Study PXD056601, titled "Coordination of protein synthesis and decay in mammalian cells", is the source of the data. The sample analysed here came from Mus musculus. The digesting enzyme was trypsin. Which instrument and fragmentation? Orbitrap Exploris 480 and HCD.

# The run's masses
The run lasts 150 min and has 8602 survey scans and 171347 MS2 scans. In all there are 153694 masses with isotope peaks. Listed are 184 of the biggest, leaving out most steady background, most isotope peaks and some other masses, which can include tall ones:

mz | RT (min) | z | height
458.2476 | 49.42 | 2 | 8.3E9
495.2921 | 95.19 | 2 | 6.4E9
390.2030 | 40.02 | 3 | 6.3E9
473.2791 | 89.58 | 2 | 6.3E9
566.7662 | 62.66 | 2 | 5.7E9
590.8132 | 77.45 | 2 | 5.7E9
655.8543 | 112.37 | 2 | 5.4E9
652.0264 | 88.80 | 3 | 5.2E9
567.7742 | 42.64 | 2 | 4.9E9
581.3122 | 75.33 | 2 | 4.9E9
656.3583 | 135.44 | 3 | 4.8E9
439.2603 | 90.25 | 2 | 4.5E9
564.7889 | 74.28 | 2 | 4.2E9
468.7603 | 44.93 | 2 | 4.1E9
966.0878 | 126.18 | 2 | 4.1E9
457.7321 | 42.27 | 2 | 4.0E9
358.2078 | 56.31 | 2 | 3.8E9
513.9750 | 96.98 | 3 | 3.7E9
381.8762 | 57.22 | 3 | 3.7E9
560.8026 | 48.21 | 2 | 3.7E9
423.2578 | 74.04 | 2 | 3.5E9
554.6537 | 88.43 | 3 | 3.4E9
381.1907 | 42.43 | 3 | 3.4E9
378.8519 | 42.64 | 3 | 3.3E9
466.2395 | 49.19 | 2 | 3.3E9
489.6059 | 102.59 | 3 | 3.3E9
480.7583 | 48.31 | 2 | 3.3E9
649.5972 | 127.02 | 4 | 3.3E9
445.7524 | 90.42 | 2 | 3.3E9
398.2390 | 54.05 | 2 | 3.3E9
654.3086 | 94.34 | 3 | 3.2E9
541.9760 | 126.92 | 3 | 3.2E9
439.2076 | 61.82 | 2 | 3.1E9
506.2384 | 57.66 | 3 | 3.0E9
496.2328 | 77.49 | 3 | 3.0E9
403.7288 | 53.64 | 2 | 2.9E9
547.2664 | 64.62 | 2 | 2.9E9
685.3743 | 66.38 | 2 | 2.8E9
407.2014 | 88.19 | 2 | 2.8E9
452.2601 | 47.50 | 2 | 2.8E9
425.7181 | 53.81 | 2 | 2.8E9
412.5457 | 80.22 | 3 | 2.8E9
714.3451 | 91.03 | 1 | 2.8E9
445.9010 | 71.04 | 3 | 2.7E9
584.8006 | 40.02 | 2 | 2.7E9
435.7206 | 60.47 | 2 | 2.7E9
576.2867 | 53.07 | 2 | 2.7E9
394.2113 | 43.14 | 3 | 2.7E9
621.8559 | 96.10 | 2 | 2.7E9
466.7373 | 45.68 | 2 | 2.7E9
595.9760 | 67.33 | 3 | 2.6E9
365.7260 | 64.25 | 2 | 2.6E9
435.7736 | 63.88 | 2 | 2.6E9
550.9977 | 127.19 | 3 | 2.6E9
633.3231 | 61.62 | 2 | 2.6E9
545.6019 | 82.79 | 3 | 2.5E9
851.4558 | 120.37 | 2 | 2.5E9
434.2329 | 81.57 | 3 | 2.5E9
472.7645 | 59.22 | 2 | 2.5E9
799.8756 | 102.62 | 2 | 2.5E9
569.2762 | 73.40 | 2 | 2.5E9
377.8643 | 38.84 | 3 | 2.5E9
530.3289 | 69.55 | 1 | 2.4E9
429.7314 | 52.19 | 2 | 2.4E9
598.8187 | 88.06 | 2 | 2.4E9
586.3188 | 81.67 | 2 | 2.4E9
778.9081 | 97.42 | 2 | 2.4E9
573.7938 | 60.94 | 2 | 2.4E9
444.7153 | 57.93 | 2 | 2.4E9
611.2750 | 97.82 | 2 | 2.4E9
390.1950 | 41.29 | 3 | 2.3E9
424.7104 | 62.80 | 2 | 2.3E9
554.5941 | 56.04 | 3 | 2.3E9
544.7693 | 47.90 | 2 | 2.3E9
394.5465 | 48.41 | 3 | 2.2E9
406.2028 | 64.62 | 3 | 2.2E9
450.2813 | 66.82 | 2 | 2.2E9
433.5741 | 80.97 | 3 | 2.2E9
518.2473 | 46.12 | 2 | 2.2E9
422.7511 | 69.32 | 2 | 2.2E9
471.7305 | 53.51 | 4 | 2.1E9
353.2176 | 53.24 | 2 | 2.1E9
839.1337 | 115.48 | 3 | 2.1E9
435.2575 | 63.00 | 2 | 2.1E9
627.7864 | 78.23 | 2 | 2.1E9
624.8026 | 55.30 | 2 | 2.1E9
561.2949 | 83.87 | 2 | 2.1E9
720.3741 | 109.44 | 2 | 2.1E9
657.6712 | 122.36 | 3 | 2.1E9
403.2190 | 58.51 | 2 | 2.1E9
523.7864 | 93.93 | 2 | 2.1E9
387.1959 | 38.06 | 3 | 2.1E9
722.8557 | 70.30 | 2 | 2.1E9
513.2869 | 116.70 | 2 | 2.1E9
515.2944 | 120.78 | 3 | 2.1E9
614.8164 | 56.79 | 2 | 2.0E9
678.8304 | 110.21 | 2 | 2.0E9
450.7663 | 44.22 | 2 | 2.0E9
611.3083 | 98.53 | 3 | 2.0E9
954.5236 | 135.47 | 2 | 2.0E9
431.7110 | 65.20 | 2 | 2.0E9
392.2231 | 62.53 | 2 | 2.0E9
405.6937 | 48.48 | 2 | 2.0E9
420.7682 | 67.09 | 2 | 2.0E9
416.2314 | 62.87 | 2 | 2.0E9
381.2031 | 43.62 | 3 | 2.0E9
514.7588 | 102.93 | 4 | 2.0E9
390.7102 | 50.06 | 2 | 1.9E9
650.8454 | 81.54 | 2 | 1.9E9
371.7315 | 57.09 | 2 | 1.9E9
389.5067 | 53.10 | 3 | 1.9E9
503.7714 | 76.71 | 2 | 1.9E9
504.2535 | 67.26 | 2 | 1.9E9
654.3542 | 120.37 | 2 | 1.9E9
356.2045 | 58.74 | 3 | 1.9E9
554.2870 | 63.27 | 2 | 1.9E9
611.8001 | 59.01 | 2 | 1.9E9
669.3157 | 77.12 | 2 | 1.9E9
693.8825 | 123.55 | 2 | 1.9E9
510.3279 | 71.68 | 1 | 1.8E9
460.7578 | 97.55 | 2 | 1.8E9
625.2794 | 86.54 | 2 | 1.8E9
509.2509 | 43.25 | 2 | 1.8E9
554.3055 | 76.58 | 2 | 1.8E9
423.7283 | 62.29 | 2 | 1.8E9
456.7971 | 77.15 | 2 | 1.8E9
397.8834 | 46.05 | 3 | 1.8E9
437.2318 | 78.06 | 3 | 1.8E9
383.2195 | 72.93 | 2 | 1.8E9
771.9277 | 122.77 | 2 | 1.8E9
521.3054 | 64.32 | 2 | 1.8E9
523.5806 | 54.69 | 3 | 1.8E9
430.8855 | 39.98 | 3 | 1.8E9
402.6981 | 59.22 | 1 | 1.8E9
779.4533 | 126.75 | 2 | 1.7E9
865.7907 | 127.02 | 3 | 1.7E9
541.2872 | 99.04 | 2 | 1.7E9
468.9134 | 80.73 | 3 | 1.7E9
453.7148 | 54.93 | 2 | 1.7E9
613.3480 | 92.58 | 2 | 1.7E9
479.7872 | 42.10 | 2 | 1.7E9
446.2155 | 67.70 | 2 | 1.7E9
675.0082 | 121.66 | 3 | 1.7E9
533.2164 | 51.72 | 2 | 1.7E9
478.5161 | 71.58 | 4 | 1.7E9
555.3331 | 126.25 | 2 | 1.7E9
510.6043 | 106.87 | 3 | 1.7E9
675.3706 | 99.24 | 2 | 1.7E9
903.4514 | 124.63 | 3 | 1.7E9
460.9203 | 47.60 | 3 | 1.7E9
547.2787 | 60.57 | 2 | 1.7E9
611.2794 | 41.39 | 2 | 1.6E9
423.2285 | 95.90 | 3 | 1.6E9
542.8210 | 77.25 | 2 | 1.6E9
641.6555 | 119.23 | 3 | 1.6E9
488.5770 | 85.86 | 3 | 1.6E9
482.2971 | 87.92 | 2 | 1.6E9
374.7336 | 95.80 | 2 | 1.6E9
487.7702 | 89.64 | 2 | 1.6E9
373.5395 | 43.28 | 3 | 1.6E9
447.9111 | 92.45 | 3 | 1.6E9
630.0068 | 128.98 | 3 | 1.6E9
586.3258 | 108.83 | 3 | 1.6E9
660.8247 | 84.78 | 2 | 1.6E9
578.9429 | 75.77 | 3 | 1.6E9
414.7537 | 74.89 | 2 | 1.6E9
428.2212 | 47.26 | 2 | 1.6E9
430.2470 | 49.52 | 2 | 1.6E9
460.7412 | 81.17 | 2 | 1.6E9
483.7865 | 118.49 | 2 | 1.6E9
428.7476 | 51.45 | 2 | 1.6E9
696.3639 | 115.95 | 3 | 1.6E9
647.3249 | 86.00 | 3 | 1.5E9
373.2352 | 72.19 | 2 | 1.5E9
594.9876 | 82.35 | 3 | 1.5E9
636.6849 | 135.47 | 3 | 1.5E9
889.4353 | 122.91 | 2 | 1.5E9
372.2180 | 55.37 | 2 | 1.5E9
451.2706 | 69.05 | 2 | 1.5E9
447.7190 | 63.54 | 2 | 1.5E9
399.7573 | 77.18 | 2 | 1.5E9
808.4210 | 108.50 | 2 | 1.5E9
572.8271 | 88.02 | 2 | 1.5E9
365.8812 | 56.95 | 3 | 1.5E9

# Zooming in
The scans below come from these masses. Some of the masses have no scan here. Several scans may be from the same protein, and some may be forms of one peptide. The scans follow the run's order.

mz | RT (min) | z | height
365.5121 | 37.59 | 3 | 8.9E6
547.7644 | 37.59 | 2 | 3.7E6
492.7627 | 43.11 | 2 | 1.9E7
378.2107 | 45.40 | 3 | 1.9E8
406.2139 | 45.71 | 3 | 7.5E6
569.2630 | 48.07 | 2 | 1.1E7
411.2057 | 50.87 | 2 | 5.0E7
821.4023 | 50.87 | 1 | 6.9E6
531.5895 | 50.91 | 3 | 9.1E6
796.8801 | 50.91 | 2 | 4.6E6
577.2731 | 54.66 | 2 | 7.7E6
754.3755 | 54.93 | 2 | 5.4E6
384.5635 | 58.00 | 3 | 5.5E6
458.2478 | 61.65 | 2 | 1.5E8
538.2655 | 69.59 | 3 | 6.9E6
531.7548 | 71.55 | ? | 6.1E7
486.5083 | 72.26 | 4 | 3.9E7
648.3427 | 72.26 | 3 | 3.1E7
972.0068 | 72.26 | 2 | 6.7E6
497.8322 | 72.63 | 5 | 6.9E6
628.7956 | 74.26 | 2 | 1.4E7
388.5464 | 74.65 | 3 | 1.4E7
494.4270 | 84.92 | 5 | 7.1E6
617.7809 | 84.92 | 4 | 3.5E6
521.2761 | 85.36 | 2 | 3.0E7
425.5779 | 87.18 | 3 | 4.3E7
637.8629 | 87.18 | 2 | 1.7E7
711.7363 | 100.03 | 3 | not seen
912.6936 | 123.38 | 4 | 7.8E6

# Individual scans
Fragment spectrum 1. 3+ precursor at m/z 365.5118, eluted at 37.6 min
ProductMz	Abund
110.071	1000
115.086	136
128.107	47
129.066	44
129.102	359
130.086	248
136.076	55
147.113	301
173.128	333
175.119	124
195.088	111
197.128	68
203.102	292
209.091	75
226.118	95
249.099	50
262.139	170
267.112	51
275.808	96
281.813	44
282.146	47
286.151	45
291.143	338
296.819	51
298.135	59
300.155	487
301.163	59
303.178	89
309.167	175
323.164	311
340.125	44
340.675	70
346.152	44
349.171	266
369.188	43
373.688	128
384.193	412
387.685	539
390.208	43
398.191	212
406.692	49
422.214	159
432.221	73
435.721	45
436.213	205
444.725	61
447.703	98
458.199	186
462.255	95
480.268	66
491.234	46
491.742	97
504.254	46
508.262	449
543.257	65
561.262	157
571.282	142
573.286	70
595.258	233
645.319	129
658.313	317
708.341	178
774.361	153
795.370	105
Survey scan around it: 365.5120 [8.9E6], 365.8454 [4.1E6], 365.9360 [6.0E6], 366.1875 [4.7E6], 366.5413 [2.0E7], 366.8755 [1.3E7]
Candidate: SIRGEDHPPS (99%)
Explained peaks: 110.07: imm H; 173.13: a2; 203.10: y2; 282.15: y3-H2O; 300.16: y3; 398.19: b7++; 447.70: y8++; 458.20: int. RGED; 504.25: y9++; 658.31: b6; 795.37: b7
Another precursor seems to contribute: DRVHHEPQLSDK/4 at m/z 365.94, with 147.11: y1; 262.14: y2; 349.17: y3; 462.26: y4; 508.26: b4; 645.32: b5; 774.36: b6

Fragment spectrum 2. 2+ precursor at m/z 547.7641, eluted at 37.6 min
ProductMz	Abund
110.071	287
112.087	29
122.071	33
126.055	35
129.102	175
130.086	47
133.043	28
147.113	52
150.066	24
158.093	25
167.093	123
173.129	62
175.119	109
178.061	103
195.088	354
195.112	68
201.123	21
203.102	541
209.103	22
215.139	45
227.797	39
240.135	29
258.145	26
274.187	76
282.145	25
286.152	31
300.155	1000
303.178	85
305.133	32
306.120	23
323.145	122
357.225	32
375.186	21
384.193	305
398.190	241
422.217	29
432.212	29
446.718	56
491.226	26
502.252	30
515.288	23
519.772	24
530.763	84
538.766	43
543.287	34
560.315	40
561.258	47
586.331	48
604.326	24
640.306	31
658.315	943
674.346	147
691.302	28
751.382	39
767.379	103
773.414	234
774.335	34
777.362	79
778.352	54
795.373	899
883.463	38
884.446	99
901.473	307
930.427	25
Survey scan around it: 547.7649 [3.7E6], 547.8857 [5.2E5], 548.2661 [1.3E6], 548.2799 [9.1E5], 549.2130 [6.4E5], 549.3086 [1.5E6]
The same neutral mass as scan 1, in a different charge state and at about the same time. The peaks in common include that scan's b6, b7, b7++, y2 and y3.
Candidate: SIRGEDHPPS (99%)
Explained peaks: 110.07: imm H; 112.09: imm R-NH3; 173.13: a2; 195.11: int. PP; 201.12: b2; 203.10: y2; 282.15: y3-H2O; 300.16: y3; 357.23: b3; 398.19: b7++; 446.72: b8++; 543.29: b5; 640.31: b6-H2O; 658.32: b6; 767.38: a7; 777.36: b7-H2O; 778.35: b7-NH3; 795.37: b7

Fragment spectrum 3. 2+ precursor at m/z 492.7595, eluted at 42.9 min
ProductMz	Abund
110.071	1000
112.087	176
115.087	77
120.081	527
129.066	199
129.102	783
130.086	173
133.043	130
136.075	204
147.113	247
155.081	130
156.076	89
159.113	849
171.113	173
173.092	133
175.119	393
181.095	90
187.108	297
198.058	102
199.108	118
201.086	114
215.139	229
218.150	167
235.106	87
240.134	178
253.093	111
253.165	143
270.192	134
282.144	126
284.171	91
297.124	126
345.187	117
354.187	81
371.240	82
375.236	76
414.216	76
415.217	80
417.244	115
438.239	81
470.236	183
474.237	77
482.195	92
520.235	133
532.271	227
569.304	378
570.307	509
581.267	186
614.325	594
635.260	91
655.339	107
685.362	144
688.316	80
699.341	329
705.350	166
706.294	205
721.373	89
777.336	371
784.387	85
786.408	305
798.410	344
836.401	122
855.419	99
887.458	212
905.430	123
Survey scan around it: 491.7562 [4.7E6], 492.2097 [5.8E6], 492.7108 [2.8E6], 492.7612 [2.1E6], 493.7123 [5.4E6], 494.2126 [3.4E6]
Candidate: SVVTQHDAK (99%)
Explained peaks: 110.07: imm H; 129.10: y1-H2O; 130.09: y1-NH3; 147.11: y1; 159.11: a2; 187.11: b2; 218.15: y2; 470.24: y4; 581.27: y5-NH3; 699.34: y6; 798.41: y7

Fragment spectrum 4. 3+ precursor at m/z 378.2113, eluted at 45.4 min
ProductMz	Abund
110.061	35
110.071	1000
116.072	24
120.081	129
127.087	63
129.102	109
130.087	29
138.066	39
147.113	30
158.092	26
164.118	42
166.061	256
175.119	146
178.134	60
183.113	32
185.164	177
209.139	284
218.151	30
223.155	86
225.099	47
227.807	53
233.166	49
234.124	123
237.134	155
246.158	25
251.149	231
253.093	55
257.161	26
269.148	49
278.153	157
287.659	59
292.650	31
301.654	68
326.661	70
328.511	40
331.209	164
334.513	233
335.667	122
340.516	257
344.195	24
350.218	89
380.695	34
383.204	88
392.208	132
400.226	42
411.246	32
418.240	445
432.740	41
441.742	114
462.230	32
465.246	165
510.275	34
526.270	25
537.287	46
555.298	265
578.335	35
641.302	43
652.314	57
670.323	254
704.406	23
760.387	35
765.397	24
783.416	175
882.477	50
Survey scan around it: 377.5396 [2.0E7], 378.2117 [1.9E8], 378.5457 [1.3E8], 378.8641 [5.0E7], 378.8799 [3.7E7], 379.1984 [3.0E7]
Candidate: IHVIDHSGVR (99%)
Explained peaks: 110.07: imm H; 158.09: y1-NH3; 175.12: y1; 209.14: int. HV-CO; 223.16: a2; 225.10: int. HS; 237.13: int. HV; 251.15: b2; 253.09: int. DH; 257.16: y2-NH3; 269.15: y5-H2O++; 278.15: y5++; 326.66: y6-H2O++; 331.21: y3; 335.67: y6++; 340.52: y9+++; 350.22: b3; 383.20: y7-H2O++; 392.21: y7++; 400.23: y4-H2O; 418.24: y4; 432.74: y8-H2O++; 441.74: y8++; 465.25: int. HVID; 510.28: y9++; 537.29: y5-H2O; 555.30: y5; 578.34: b5; 652.31: y6-H2O; 670.32: y6; 765.40: y7-H2O; 783.42: y7; 882.48: y8

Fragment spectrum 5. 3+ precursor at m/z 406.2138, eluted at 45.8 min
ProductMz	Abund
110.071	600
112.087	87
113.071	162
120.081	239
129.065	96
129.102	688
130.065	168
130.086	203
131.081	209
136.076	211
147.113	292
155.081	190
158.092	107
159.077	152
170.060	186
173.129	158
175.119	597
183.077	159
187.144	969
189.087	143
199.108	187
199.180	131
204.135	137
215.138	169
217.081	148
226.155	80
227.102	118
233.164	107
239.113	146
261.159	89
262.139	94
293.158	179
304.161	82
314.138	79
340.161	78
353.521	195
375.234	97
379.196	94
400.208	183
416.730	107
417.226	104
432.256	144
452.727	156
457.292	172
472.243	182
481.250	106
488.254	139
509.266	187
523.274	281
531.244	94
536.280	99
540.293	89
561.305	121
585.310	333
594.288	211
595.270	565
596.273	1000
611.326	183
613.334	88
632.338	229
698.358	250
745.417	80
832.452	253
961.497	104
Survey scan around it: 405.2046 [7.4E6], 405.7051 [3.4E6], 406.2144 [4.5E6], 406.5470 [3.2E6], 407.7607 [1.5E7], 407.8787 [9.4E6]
Candidate: GTPESLAEKER (90%)
Explained peaks: 112.09: imm R-NH3; 131.08: a2; 158.09: y1-NH3; 159.08: b2; 175.12: y1; 304.16: y2; 353.52: y9+++; 400.21: parent-H2O+++; 416.73: y7++; 432.26: y3; 472.24: y8-H2O++; 481.25: y8++; 561.31: y4; 632.34: y5; 745.42: y6; 832.45: y7; 961.50: y8

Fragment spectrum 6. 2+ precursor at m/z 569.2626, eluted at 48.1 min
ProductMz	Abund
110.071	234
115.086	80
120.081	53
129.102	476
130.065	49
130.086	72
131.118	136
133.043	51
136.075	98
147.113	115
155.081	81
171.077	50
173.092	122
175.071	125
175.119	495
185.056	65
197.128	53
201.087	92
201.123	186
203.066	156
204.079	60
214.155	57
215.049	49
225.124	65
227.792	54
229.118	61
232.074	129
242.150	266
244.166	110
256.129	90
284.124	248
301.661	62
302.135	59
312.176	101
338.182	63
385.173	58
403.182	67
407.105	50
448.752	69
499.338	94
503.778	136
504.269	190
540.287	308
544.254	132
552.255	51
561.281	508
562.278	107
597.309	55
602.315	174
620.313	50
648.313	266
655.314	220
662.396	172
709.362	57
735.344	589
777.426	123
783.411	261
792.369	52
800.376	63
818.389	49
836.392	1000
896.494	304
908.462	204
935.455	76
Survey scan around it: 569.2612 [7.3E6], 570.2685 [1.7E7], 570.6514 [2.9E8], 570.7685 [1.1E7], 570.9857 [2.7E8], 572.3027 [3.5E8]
Candidate: DSVTSSPGMTR (99%)
Explained peaks: 175.07: a2; 175.12: y1; 185.06: b2-H2O; 203.07: b2; 284.12: b3-H2O; 302.14: b3; 385.17: b4-H2O; 403.18: b4; 544.25: y5-NH3; 561.28: y5; 648.31: y6; 735.34: y7; 818.39: y8-H2O; 836.39: y8; 935.46: y9

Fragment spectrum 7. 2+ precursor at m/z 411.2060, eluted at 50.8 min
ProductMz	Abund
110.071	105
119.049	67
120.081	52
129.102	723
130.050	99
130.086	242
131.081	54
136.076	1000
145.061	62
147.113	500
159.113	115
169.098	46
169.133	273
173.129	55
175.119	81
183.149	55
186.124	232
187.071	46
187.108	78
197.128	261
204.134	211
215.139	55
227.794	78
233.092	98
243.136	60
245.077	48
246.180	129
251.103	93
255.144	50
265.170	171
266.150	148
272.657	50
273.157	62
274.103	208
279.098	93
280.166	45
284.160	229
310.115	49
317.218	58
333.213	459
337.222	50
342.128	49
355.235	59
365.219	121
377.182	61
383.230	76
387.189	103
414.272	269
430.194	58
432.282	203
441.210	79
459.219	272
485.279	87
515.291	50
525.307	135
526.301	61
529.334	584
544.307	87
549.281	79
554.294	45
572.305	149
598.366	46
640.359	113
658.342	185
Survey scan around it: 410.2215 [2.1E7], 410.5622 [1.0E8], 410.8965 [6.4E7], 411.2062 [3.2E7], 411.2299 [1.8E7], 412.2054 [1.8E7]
Candidate: YDEPLGK (99%)
Explained peaks: 129.10: y1-H2O; 130.09: y1-NH3; 136.08: imm Y; 147.11: y1; 186.12: y2-H2O; 187.11: y2-NH3; 204.13: y2; 251.10: a2; 279.10: b2; 317.22: y3; 342.13: int. DEP; 414.27: y4; 525.31: y5-H2O; 658.34: y6

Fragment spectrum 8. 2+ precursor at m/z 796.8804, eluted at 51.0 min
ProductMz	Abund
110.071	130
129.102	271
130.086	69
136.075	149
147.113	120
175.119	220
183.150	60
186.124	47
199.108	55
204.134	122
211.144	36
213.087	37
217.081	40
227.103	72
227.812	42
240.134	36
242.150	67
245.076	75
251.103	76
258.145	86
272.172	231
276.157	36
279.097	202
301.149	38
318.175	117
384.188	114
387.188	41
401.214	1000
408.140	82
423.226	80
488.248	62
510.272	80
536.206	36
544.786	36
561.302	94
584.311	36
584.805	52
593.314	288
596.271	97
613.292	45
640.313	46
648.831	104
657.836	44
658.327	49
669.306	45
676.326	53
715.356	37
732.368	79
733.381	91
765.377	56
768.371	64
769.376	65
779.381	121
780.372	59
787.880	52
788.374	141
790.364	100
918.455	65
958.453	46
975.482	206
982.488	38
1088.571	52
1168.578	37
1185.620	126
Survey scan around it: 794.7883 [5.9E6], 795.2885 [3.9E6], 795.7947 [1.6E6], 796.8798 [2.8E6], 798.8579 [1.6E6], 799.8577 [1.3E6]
Relative to scan 7, this peptide measures about 771.35 Da heavier. The peaks in common include that scan's b2, y1 and y2. Moved by the same mass: scan 7's y3 to 1088.57 (y11 here), y4 to 1185.62 (y12 here).
Candidate: YDEPLGKNDGSVNGK (99%)
Explained peaks: 129.10: y1-H2O; 130.09: y1-NH3; 136.08: imm Y; 147.11: y1; 183.15: int. PL-CO; 186.12: y2-H2O; 199.11: int. EP-CO; 204.13: y2; 211.14: int. PL; 217.08: int. DE-CO; 227.10: int. EP; 245.08: int. DE; 251.10: a2; 279.10: b2; 301.15: y3-NH3; 318.18: y3; 408.14: b3; 488.25: y10++; 544.79: y11++; 561.30: y6; 584.31: y12-H2O++; 584.81: y12-NH3++; 593.31: y12++; 648.83: y13-H2O++; 657.84: y13++; 676.33: y7; 715.36: y14++; 787.88: parent-H2O++; 788.37: parent-NH3++; 790.36: y8; 918.46: y9; 958.45: y10-NH3; 975.48: y10; 1088.57: y11; 1185.62: y12

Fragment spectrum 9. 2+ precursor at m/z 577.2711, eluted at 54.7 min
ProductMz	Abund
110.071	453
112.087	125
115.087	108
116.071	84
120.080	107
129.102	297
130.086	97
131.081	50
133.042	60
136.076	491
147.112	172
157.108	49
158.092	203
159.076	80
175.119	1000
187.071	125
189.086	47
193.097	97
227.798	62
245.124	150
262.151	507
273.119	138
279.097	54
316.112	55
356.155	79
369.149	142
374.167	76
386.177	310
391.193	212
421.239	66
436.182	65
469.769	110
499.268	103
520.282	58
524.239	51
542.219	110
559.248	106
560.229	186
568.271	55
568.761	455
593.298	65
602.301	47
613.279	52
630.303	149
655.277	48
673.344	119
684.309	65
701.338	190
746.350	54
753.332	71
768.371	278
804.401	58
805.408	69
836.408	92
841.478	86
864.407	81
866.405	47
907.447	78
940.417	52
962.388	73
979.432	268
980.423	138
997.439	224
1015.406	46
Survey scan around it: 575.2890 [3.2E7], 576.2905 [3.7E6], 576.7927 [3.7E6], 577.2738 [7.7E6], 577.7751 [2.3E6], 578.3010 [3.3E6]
Candidate: RGGDLMAYDR (99%)
Explained peaks: 112.09: imm R-NH3; 136.08: imm Y; 157.11: y1-H2O; 158.09: y1-NH3; 175.12: y1; 273.12: y2-NH3; 279.10: int. YD; 369.15: b4-NH3; 386.18: b4; 436.18: y3-NH3; 499.27: b5; 524.24: y4; 568.27: parent-H2O++; 568.76: parent-NH3++; 613.28: b6-NH3; 630.30: b6; 655.28: y5; 673.34: a7; 684.31: b7-NH3; 701.34: b7; 768.37: y6; 836.41: a8; 864.41: b8; 940.42: y8; 979.43: b9; 980.42: y9-NH3; 997.44: y9

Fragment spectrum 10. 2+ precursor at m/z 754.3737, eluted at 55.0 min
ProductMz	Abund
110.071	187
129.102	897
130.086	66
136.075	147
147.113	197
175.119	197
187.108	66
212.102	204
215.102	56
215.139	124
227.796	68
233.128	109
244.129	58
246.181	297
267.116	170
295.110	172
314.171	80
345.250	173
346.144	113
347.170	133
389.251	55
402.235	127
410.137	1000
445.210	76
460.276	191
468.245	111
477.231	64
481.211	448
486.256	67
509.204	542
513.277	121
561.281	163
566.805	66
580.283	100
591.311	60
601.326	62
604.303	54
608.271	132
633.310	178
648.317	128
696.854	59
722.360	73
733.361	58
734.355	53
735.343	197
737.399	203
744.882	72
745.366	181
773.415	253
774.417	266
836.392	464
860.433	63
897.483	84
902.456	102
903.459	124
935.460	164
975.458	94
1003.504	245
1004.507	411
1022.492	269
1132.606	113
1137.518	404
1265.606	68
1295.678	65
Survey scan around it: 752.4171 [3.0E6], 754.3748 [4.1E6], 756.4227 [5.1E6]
Against scan 6, the neutral mass is about 370.22 Da heavier. Recurring here: that scan's y1, y5, y6, y7, y8 and y9.
Candidate: ELKDSVTSSPGMTR (99%)
Explained peaks: 175.12: y1; 215.14: a2; 468.25: b4-H2O; 486.26: b4; 561.28: y5; 633.31: y12++; 648.32: y6; 735.34: y7; 745.37: parent-H2O++; 836.39: y8; 860.43: b8; 935.46: y9; 1022.49: y10; 1137.52: y11; 1265.61: y12

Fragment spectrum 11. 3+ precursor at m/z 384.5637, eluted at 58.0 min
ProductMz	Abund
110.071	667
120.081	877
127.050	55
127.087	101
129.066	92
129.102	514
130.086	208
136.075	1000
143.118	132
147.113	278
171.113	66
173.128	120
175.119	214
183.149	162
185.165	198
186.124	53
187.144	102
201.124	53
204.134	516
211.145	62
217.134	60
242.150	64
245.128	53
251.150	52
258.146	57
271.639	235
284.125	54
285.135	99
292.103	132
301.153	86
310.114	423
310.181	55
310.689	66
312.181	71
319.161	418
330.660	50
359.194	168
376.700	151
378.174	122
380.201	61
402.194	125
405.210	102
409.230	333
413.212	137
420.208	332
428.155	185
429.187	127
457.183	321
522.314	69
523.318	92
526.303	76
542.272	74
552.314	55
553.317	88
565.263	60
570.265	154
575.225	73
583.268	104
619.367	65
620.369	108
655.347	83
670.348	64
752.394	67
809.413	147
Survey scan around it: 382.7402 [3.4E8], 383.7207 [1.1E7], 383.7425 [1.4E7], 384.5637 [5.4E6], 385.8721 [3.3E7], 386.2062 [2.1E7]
Candidate: KLSLTLHPDK (45%)
Explained peaks: 110.07: imm H; 129.10: y1-H2O; 130.09: y1-NH3; 147.11: y1; 359.19: y3
Another precursor seems to contribute: AGLVGPELHEK/3 at m/z 383.88, with 129.07: b2; 242.15: b3; 413.21: y3; 752.39: y6; 809.41: y7

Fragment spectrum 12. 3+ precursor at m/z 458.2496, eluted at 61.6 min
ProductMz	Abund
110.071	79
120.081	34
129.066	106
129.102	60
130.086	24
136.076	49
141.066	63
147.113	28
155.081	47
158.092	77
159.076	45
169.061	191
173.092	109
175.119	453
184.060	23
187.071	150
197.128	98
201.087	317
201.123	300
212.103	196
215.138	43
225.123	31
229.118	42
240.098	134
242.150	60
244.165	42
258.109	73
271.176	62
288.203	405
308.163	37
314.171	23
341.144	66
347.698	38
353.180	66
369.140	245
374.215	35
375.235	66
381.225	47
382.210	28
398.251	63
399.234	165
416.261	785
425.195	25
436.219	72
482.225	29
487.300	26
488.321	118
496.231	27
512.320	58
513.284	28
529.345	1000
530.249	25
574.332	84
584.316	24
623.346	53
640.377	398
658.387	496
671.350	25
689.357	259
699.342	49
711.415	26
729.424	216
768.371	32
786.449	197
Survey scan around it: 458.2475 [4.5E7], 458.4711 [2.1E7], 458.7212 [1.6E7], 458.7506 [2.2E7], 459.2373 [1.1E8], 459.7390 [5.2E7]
Candidate: not identified

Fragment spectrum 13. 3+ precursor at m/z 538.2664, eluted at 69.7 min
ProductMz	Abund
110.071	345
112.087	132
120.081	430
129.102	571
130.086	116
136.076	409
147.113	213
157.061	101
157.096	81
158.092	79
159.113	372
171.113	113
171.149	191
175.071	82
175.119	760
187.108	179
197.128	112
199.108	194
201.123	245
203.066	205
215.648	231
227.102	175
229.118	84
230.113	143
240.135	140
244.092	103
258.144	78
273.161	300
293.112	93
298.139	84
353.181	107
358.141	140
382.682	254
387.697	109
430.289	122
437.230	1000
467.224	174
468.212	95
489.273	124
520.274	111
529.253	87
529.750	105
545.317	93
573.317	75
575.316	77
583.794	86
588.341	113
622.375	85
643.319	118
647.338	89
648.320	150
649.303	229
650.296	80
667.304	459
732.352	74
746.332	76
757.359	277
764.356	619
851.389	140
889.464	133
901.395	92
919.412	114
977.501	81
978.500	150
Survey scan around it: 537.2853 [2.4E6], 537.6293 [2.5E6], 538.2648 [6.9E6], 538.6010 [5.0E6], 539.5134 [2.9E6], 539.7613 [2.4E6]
Candidate: VEKYEISPEAYER (99%)
Explained peaks: 112.09: imm R-NH3; 136.08: imm Y; 158.09: y1-NH3; 175.12: y1; 201.12: a2; 229.12: b2; 298.14: int. PEA; 382.68: y6++; 467.22: y3; 520.27: b4; 529.75: b9-NH3++; 667.30: y5; 757.36: y12++; 764.36: y6; 851.39: y7

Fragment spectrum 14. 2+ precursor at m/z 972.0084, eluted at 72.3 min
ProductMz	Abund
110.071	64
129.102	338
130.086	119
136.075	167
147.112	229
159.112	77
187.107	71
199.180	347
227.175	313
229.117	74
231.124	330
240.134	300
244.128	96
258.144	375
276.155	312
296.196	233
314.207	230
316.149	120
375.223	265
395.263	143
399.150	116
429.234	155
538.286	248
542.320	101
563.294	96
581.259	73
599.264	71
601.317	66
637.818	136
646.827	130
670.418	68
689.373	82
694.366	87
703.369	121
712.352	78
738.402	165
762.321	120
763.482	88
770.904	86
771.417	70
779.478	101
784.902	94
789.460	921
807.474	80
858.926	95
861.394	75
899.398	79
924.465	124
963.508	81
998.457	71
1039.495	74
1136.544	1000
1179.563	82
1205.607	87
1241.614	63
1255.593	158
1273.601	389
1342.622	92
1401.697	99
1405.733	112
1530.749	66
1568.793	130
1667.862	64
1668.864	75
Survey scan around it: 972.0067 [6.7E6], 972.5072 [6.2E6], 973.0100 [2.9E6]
Candidate: ILSVEKHPDADSLYVEK (99%)
Explained peaks: 110.07: imm H; 129.10: y1-H2O; 130.09: y1-NH3; 136.08: imm Y; 147.11: y1; 159.11: int. SV-CO; 187.11: int. SV; 199.18: a2; 227.18: b2; 229.12: int. VE; 258.14: y2-H2O; 276.16: y2; 296.20: b3-H2O; 314.21: b3; 316.15: int. SVE; 375.22: y3; 395.26: b4-H2O; 399.15: int. PDAD; 429.23: int. LSVE; 538.29: y4; 542.32: b5; 599.26: int. PDADSL; 637.82: b12-H2O++; 646.83: b12++; 670.42: b6; 694.37: b13-H2O++; 703.37: b13++; 738.40: y6; 779.48: a7; 784.90: b14++; 789.46: b7-H2O; 807.47: b7; 858.93: y15++; 924.47: y8; 1039.50: y9; 1136.54: y10; 1205.61: b11; 1255.59: y11-H2O; 1273.60: y11; 1401.70: y12; 1405.73: b13; 1530.75: y13; 1568.79: b14; 1667.86: b15; 1668.86: b15 iso1

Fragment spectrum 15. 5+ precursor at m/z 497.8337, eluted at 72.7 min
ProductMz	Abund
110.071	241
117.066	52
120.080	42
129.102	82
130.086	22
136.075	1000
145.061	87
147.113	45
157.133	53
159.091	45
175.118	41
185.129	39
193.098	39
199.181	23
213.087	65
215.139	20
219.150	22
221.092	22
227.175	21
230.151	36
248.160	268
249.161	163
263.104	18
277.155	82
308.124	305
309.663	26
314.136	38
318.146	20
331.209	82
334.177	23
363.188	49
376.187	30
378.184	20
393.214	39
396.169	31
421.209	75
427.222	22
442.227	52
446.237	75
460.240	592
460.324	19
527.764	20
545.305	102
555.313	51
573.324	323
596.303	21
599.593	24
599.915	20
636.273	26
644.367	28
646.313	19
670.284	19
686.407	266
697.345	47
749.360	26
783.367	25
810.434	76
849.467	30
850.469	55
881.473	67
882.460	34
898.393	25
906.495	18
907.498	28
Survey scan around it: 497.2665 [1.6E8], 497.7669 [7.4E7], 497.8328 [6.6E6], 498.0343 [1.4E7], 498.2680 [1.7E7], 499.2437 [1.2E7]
Candidate: QFHLHWGSADDHGSEHVVDGVR (90%)
Explained peaks: 110.07: imm H; 120.08: imm F; 159.09: imm W; 175.12: y1; 331.21: y3; 396.17: b3-NH3; 446.24: y4; 527.76: y10++; 545.31: y5; 596.30: y11++; 644.37: y6; 646.31: b5-NH3
Another precursor seems to contribute: SGYLLPDTK/2 at m/z 497.26, with 145.06: b2; 147.11: y1; 248.16: y2; 308.12: b3; 363.19: y3; 421.21: b4; 460.24: y4; 573.32: y5; 686.41: y6; 849.47: y7; 906.50: y8

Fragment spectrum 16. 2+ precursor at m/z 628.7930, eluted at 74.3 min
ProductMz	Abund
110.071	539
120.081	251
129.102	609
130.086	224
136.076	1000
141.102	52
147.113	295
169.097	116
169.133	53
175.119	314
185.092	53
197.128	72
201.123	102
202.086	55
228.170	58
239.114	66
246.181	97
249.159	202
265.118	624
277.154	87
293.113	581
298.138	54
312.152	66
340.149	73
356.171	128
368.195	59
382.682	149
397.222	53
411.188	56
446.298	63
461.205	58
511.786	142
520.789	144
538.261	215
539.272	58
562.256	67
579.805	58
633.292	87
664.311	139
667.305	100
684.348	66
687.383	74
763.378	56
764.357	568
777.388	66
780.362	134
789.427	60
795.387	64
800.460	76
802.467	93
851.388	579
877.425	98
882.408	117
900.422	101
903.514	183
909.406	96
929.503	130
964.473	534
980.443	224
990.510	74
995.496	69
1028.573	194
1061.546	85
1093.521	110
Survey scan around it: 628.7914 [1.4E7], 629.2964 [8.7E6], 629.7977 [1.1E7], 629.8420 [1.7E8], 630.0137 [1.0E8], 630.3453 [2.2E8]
Relative to scan 13, the neutral mass is about 356.21 Da lighter. Recurring here: that scan's y1, y5, y6, y6++ and y7.
Candidate: YEISPEAYER (99%)
Explained peaks: 136.08: imm Y; 175.12: y1; 185.09: int. SP; 201.12: int. IS; 265.12: a2; 293.11: b2; 298.14: int. PEA; 382.68: y6++; 461.21: int. PEAY; 538.26: y4; 667.31: y5; 764.36: y6; 851.39: y7; 964.47: y8; 1093.52: y9
Another precursor seems to contribute: YLAEFATGNDR/2 at m/z 628.80, with 277.15: b2; 562.26: y5; 633.29: y6; 780.36: y7; 909.41: y8; 980.44: y9

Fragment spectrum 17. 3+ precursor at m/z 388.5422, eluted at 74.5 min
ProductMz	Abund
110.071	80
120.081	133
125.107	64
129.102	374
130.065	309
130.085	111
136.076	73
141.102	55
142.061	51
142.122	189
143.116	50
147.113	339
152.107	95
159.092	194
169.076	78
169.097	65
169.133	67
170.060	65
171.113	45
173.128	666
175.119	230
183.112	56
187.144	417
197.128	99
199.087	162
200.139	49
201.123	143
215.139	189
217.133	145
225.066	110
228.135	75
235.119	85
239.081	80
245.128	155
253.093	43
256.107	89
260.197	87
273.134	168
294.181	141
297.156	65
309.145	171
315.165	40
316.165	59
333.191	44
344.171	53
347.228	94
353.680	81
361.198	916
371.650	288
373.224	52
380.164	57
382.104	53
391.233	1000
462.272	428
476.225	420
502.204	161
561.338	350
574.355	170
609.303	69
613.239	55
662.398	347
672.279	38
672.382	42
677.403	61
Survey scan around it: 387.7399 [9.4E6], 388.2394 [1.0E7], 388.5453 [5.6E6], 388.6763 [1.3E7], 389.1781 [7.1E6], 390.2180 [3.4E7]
Candidate: not identified

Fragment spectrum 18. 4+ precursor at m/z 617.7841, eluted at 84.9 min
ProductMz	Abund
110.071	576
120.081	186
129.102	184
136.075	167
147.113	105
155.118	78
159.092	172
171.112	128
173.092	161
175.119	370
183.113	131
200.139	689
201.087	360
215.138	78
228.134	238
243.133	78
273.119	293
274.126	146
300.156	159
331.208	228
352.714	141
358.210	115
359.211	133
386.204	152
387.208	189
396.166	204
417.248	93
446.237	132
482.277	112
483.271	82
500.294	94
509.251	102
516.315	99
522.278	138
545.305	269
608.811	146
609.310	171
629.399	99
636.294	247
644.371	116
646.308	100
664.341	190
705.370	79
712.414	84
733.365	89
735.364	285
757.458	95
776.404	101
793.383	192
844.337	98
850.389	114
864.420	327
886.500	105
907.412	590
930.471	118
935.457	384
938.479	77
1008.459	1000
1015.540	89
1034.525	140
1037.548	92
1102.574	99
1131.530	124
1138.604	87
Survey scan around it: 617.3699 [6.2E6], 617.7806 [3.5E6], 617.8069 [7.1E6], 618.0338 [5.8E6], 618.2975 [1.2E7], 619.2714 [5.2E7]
Against scan 15, this peptide measures about 17.02 Da lighter. The peaks in common include scan 15's y1, y3, y4, y5 and y6.
Candidate: [-17.0265]-QFHLHWGSADDHGSEHVVDGVR (90%)
Explained peaks: 110.07: imm H; 120.08: imm F; 159.09: imm W; 175.12: y1; 331.21: y3; 396.17: b3; 446.24: y4; 509.25: b4; 545.31: y5; 644.37: y6; 646.31: b5
Another precursor seems to contribute: MSEEQLVELR/2 at m/z 617.31, with 417.25: y3; 516.32: y4; 629.40: y5; 757.46: y6; 886.50: y7; 1015.54: y8; 1102.57: y9

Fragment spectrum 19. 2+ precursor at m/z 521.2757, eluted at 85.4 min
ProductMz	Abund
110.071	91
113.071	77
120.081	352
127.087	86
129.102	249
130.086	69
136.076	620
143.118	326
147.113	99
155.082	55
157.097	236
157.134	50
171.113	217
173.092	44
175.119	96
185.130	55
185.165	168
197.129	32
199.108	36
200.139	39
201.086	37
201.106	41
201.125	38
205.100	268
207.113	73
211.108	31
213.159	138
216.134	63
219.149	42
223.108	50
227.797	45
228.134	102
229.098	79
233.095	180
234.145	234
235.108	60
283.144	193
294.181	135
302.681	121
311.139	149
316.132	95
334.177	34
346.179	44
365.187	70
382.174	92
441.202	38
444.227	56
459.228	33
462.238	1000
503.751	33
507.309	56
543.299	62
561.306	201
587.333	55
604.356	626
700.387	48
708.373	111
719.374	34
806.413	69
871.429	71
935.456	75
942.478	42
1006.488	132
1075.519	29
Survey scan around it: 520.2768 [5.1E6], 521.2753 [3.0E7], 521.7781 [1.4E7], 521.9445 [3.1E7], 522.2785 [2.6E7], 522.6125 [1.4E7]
Candidate: VAYFVPMSK (99%)
Explained peaks: 120.08: imm F; 129.10: y1-H2O; 130.09: y1-NH3; 136.08: imm Y; 143.12: a2; 147.11: y1; 171.11: b2; 197.13: int. VP; 201.11: int. PM-CO; 207.11: int. AY-CO; 216.13: y2-H2O; 223.11: y4-NH3++; 229.10: int. PM; 234.15: y2; 235.11: int. AY; 283.14: int. YF-CO; 311.14: int. YF; 316.13: int. PMS; 334.18: b3; 346.18: y6-NH3++; 365.19: y3; 382.17: int. AYF; 444.23: y4-H2O; 462.24: y4; 543.30: y5-H2O; 561.31: y5; 708.37: y6; 871.43: y7; 942.48: y8

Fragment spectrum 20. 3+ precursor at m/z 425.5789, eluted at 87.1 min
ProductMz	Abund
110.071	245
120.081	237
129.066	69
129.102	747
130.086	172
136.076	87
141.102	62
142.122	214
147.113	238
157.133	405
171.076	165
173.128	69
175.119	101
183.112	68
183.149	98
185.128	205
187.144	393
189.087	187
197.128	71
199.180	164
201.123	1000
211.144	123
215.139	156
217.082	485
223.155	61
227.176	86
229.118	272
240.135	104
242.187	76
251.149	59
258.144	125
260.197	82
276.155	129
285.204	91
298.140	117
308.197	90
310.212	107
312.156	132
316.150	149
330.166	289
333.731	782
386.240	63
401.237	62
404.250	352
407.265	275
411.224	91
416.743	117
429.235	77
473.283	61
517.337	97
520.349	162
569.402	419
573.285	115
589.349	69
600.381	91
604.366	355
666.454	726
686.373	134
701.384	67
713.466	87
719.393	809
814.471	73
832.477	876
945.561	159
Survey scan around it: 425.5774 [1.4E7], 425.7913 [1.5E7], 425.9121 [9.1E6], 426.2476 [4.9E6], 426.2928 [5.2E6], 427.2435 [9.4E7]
Candidate: ITDILDSIKEK (99%)
Explained peaks: 129.10: y1-H2O; 130.09: y1-NH3; 147.11: y1; 187.14: a2; 197.13: b2-H2O; 215.14: b2; 258.14: y2-H2O; 276.16: y2; 298.14: int. LDS-H2O; 312.16: b3-H2O; 316.15: int. LDS; 330.17: b3; 386.24: y3-H2O; 404.25: y3; 416.74: y7++; 429.24: int. ILDS; 473.28: y8++; 517.34: y4; 604.37: y5; 701.38: y6-H2O; 719.39: y6; 814.47: y7-H2O; 832.48: y7; 945.56: y8

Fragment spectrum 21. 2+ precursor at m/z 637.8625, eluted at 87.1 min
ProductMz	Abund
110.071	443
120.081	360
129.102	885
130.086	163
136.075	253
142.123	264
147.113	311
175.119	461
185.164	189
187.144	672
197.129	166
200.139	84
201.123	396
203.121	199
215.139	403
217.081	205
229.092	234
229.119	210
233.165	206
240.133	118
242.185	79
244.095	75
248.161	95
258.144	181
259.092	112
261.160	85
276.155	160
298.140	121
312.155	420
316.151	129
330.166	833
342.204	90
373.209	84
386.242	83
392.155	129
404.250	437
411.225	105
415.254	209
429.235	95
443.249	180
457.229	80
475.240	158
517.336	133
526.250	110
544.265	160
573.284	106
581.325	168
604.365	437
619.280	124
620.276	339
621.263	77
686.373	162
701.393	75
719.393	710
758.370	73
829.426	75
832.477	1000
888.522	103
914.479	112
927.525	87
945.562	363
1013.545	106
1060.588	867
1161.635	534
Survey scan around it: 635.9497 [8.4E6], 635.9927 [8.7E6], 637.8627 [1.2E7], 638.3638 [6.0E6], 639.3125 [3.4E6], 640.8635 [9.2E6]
Same neutral mass as scan 20, in a different charge state and at about the same time. The peaks in common include scan 20's y1, y2, y3, y4, y5, y6, y7 and y8.
Candidate: ITDILDSIKEK (99%)
Explained peaks: 129.10: y1-H2O; 130.09: y1-NH3; 147.11: y1; 187.14: a2; 197.13: b2-H2O; 201.12: int. SI; 215.14: b2; 217.08: int. TD; 229.12: int. DI; 242.19: int. IK; 258.14: y2-H2O; 276.16: y2; 298.14: int. LDS-H2O; 312.16: b3-H2O; 316.15: int. LDS; 330.17: b3; 342.20: int. DIL; 386.24: y3-H2O; 404.25: y3; 415.25: a4; 429.24: int. ILDS; 443.25: b4; 457.23: int. DILD; 517.34: y4; 581.33: y10++; 604.37: y5; 719.39: y6; 832.48: y7; 945.56: y8; 1060.59: y9; 1161.64: y10

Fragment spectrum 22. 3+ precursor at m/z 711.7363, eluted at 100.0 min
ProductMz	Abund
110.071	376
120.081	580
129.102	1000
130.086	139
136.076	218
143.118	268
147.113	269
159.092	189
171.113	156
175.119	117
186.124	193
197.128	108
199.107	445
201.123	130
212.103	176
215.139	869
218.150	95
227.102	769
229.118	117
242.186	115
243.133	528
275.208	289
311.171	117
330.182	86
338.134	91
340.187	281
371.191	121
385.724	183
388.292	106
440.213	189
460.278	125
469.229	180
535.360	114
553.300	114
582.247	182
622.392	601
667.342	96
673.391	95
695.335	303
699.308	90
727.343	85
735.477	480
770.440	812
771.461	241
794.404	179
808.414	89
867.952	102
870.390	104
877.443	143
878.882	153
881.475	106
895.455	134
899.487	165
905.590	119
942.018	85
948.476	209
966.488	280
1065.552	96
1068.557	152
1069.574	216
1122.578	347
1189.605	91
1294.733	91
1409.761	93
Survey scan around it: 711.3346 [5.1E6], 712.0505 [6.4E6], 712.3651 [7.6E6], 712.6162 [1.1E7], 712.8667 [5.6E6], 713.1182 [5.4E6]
Candidate: unknown

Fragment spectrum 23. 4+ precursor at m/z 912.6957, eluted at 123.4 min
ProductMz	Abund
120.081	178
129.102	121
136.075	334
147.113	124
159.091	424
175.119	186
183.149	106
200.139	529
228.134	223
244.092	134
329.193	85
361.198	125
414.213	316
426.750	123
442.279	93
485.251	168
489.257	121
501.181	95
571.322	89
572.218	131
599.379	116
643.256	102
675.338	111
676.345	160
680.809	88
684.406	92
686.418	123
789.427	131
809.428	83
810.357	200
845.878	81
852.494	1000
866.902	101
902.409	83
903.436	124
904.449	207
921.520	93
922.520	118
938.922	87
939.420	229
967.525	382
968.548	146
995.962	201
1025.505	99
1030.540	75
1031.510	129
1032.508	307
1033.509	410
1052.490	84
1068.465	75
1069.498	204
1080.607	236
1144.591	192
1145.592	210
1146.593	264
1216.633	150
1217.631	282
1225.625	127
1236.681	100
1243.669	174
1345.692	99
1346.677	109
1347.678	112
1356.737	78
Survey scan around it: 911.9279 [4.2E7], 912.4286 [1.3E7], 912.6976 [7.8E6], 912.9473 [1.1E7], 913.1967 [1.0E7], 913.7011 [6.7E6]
Candidate: NLWAPVADTHEGHITSDMQLSTYLDPALELGPR (90%)
Explained peaks: 136.08: imm Y; 159.09: imm W; 175.12: y1; 200.14: a2; 228.13: b2; 329.19: y3; 414.21: b3; 426.75: y8++; 442.28: y4; 485.25: b4; 571.32: y5; 684.41: y6; 852.49: y8; 967.53: y9; 1052.49: b19++; 1069.50: b29+++; 1080.61: y10; 1243.67: y11

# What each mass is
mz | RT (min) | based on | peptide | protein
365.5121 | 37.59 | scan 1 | SIRGEDHPPS | Med10
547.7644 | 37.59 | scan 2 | SIRGEDHPPS | Med10
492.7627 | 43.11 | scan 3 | SVVTQHDAK | Yars1
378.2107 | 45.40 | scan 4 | IHVIDHSGVR | Tbcb
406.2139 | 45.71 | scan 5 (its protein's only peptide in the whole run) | GTPESLAEKER | Sox5 (or a close relative) (rests on one peptide)
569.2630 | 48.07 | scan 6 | DSVTSSPGMTR | Dnajc1
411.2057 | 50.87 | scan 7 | YDEPLGK | Tbcb
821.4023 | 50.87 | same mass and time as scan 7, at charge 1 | YDEPLGK | Tbcb
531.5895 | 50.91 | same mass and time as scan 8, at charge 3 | YDEPLGKNDGSVNGK | Tbcb
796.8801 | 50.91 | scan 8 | YDEPLGKNDGSVNGK | Tbcb
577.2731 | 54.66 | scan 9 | RGGDLMAYDR | Hnrnpk
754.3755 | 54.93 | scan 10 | ELKDSVTSSPGMTR | Dnajc1
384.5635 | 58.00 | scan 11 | KLSLTLHPDK (only a guess) | Dnajc1, if the peptide is right
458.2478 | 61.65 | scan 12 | not assigned | -
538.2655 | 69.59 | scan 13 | VEKYEISPEAYER | Tbcb
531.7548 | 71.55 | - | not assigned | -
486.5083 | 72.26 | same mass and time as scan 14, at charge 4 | ILSVEKHPDADSLYVEK | Yars1
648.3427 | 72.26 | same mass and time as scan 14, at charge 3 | ILSVEKHPDADSLYVEK | Yars1
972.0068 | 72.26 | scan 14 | ILSVEKHPDADSLYVEK | Yars1
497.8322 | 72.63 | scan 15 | QFHLHWGSADDHGSEHVVDGVR | Ca13
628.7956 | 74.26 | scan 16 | YEISPEAYER | Tbcb
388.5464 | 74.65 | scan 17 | not assigned | -
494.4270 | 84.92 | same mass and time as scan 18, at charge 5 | [-17.0265]-QFHLHWGSADDHGSEHVVDGVR | Ca13
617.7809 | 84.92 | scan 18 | [-17.0265]-QFHLHWGSADDHGSEHVVDGVR | Ca13
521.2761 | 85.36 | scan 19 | VAYFVPMSK | Yars1
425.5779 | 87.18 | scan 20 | ITDILDSIKEK | Ca13
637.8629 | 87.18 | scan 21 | ITDILDSIKEK | Ca13
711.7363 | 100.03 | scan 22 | not assigned | -
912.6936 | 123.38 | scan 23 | NLWAPVADTHEGHITSDMQLSTYLDPALELGPR | -

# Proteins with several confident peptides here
- Scans 3, 14 and 19: 3 peptides of Tyrosine--tRNA ligase, cytoplasmic (Yars1, Q91WQ3). These scans cover residues 50-58, 138-146 and 375-391 of its 528 residues.
- Scans 4, 7, 8, 13 and 16: 5 peptides of Tubulin-folding cofactor B (Tbcb, Q9D1E6). These scans cover residues 85-94, 104-116 and 197-211 of its 244 residues.
- Scans 6 and 10: 2 peptides of DnaJ homolog subfamily C member 1 (Dnajc1, Q61712). These scans cover residues 371-384 of its 552 residues. Scan 11 may belong here too.
- Scans 15, 18, 20 and 21: 2 peptides of Carbonic anhydrase 13 (Ca13, Q9D6N1). These scans cover residues 93-114 and 161-171 of its 262 residues.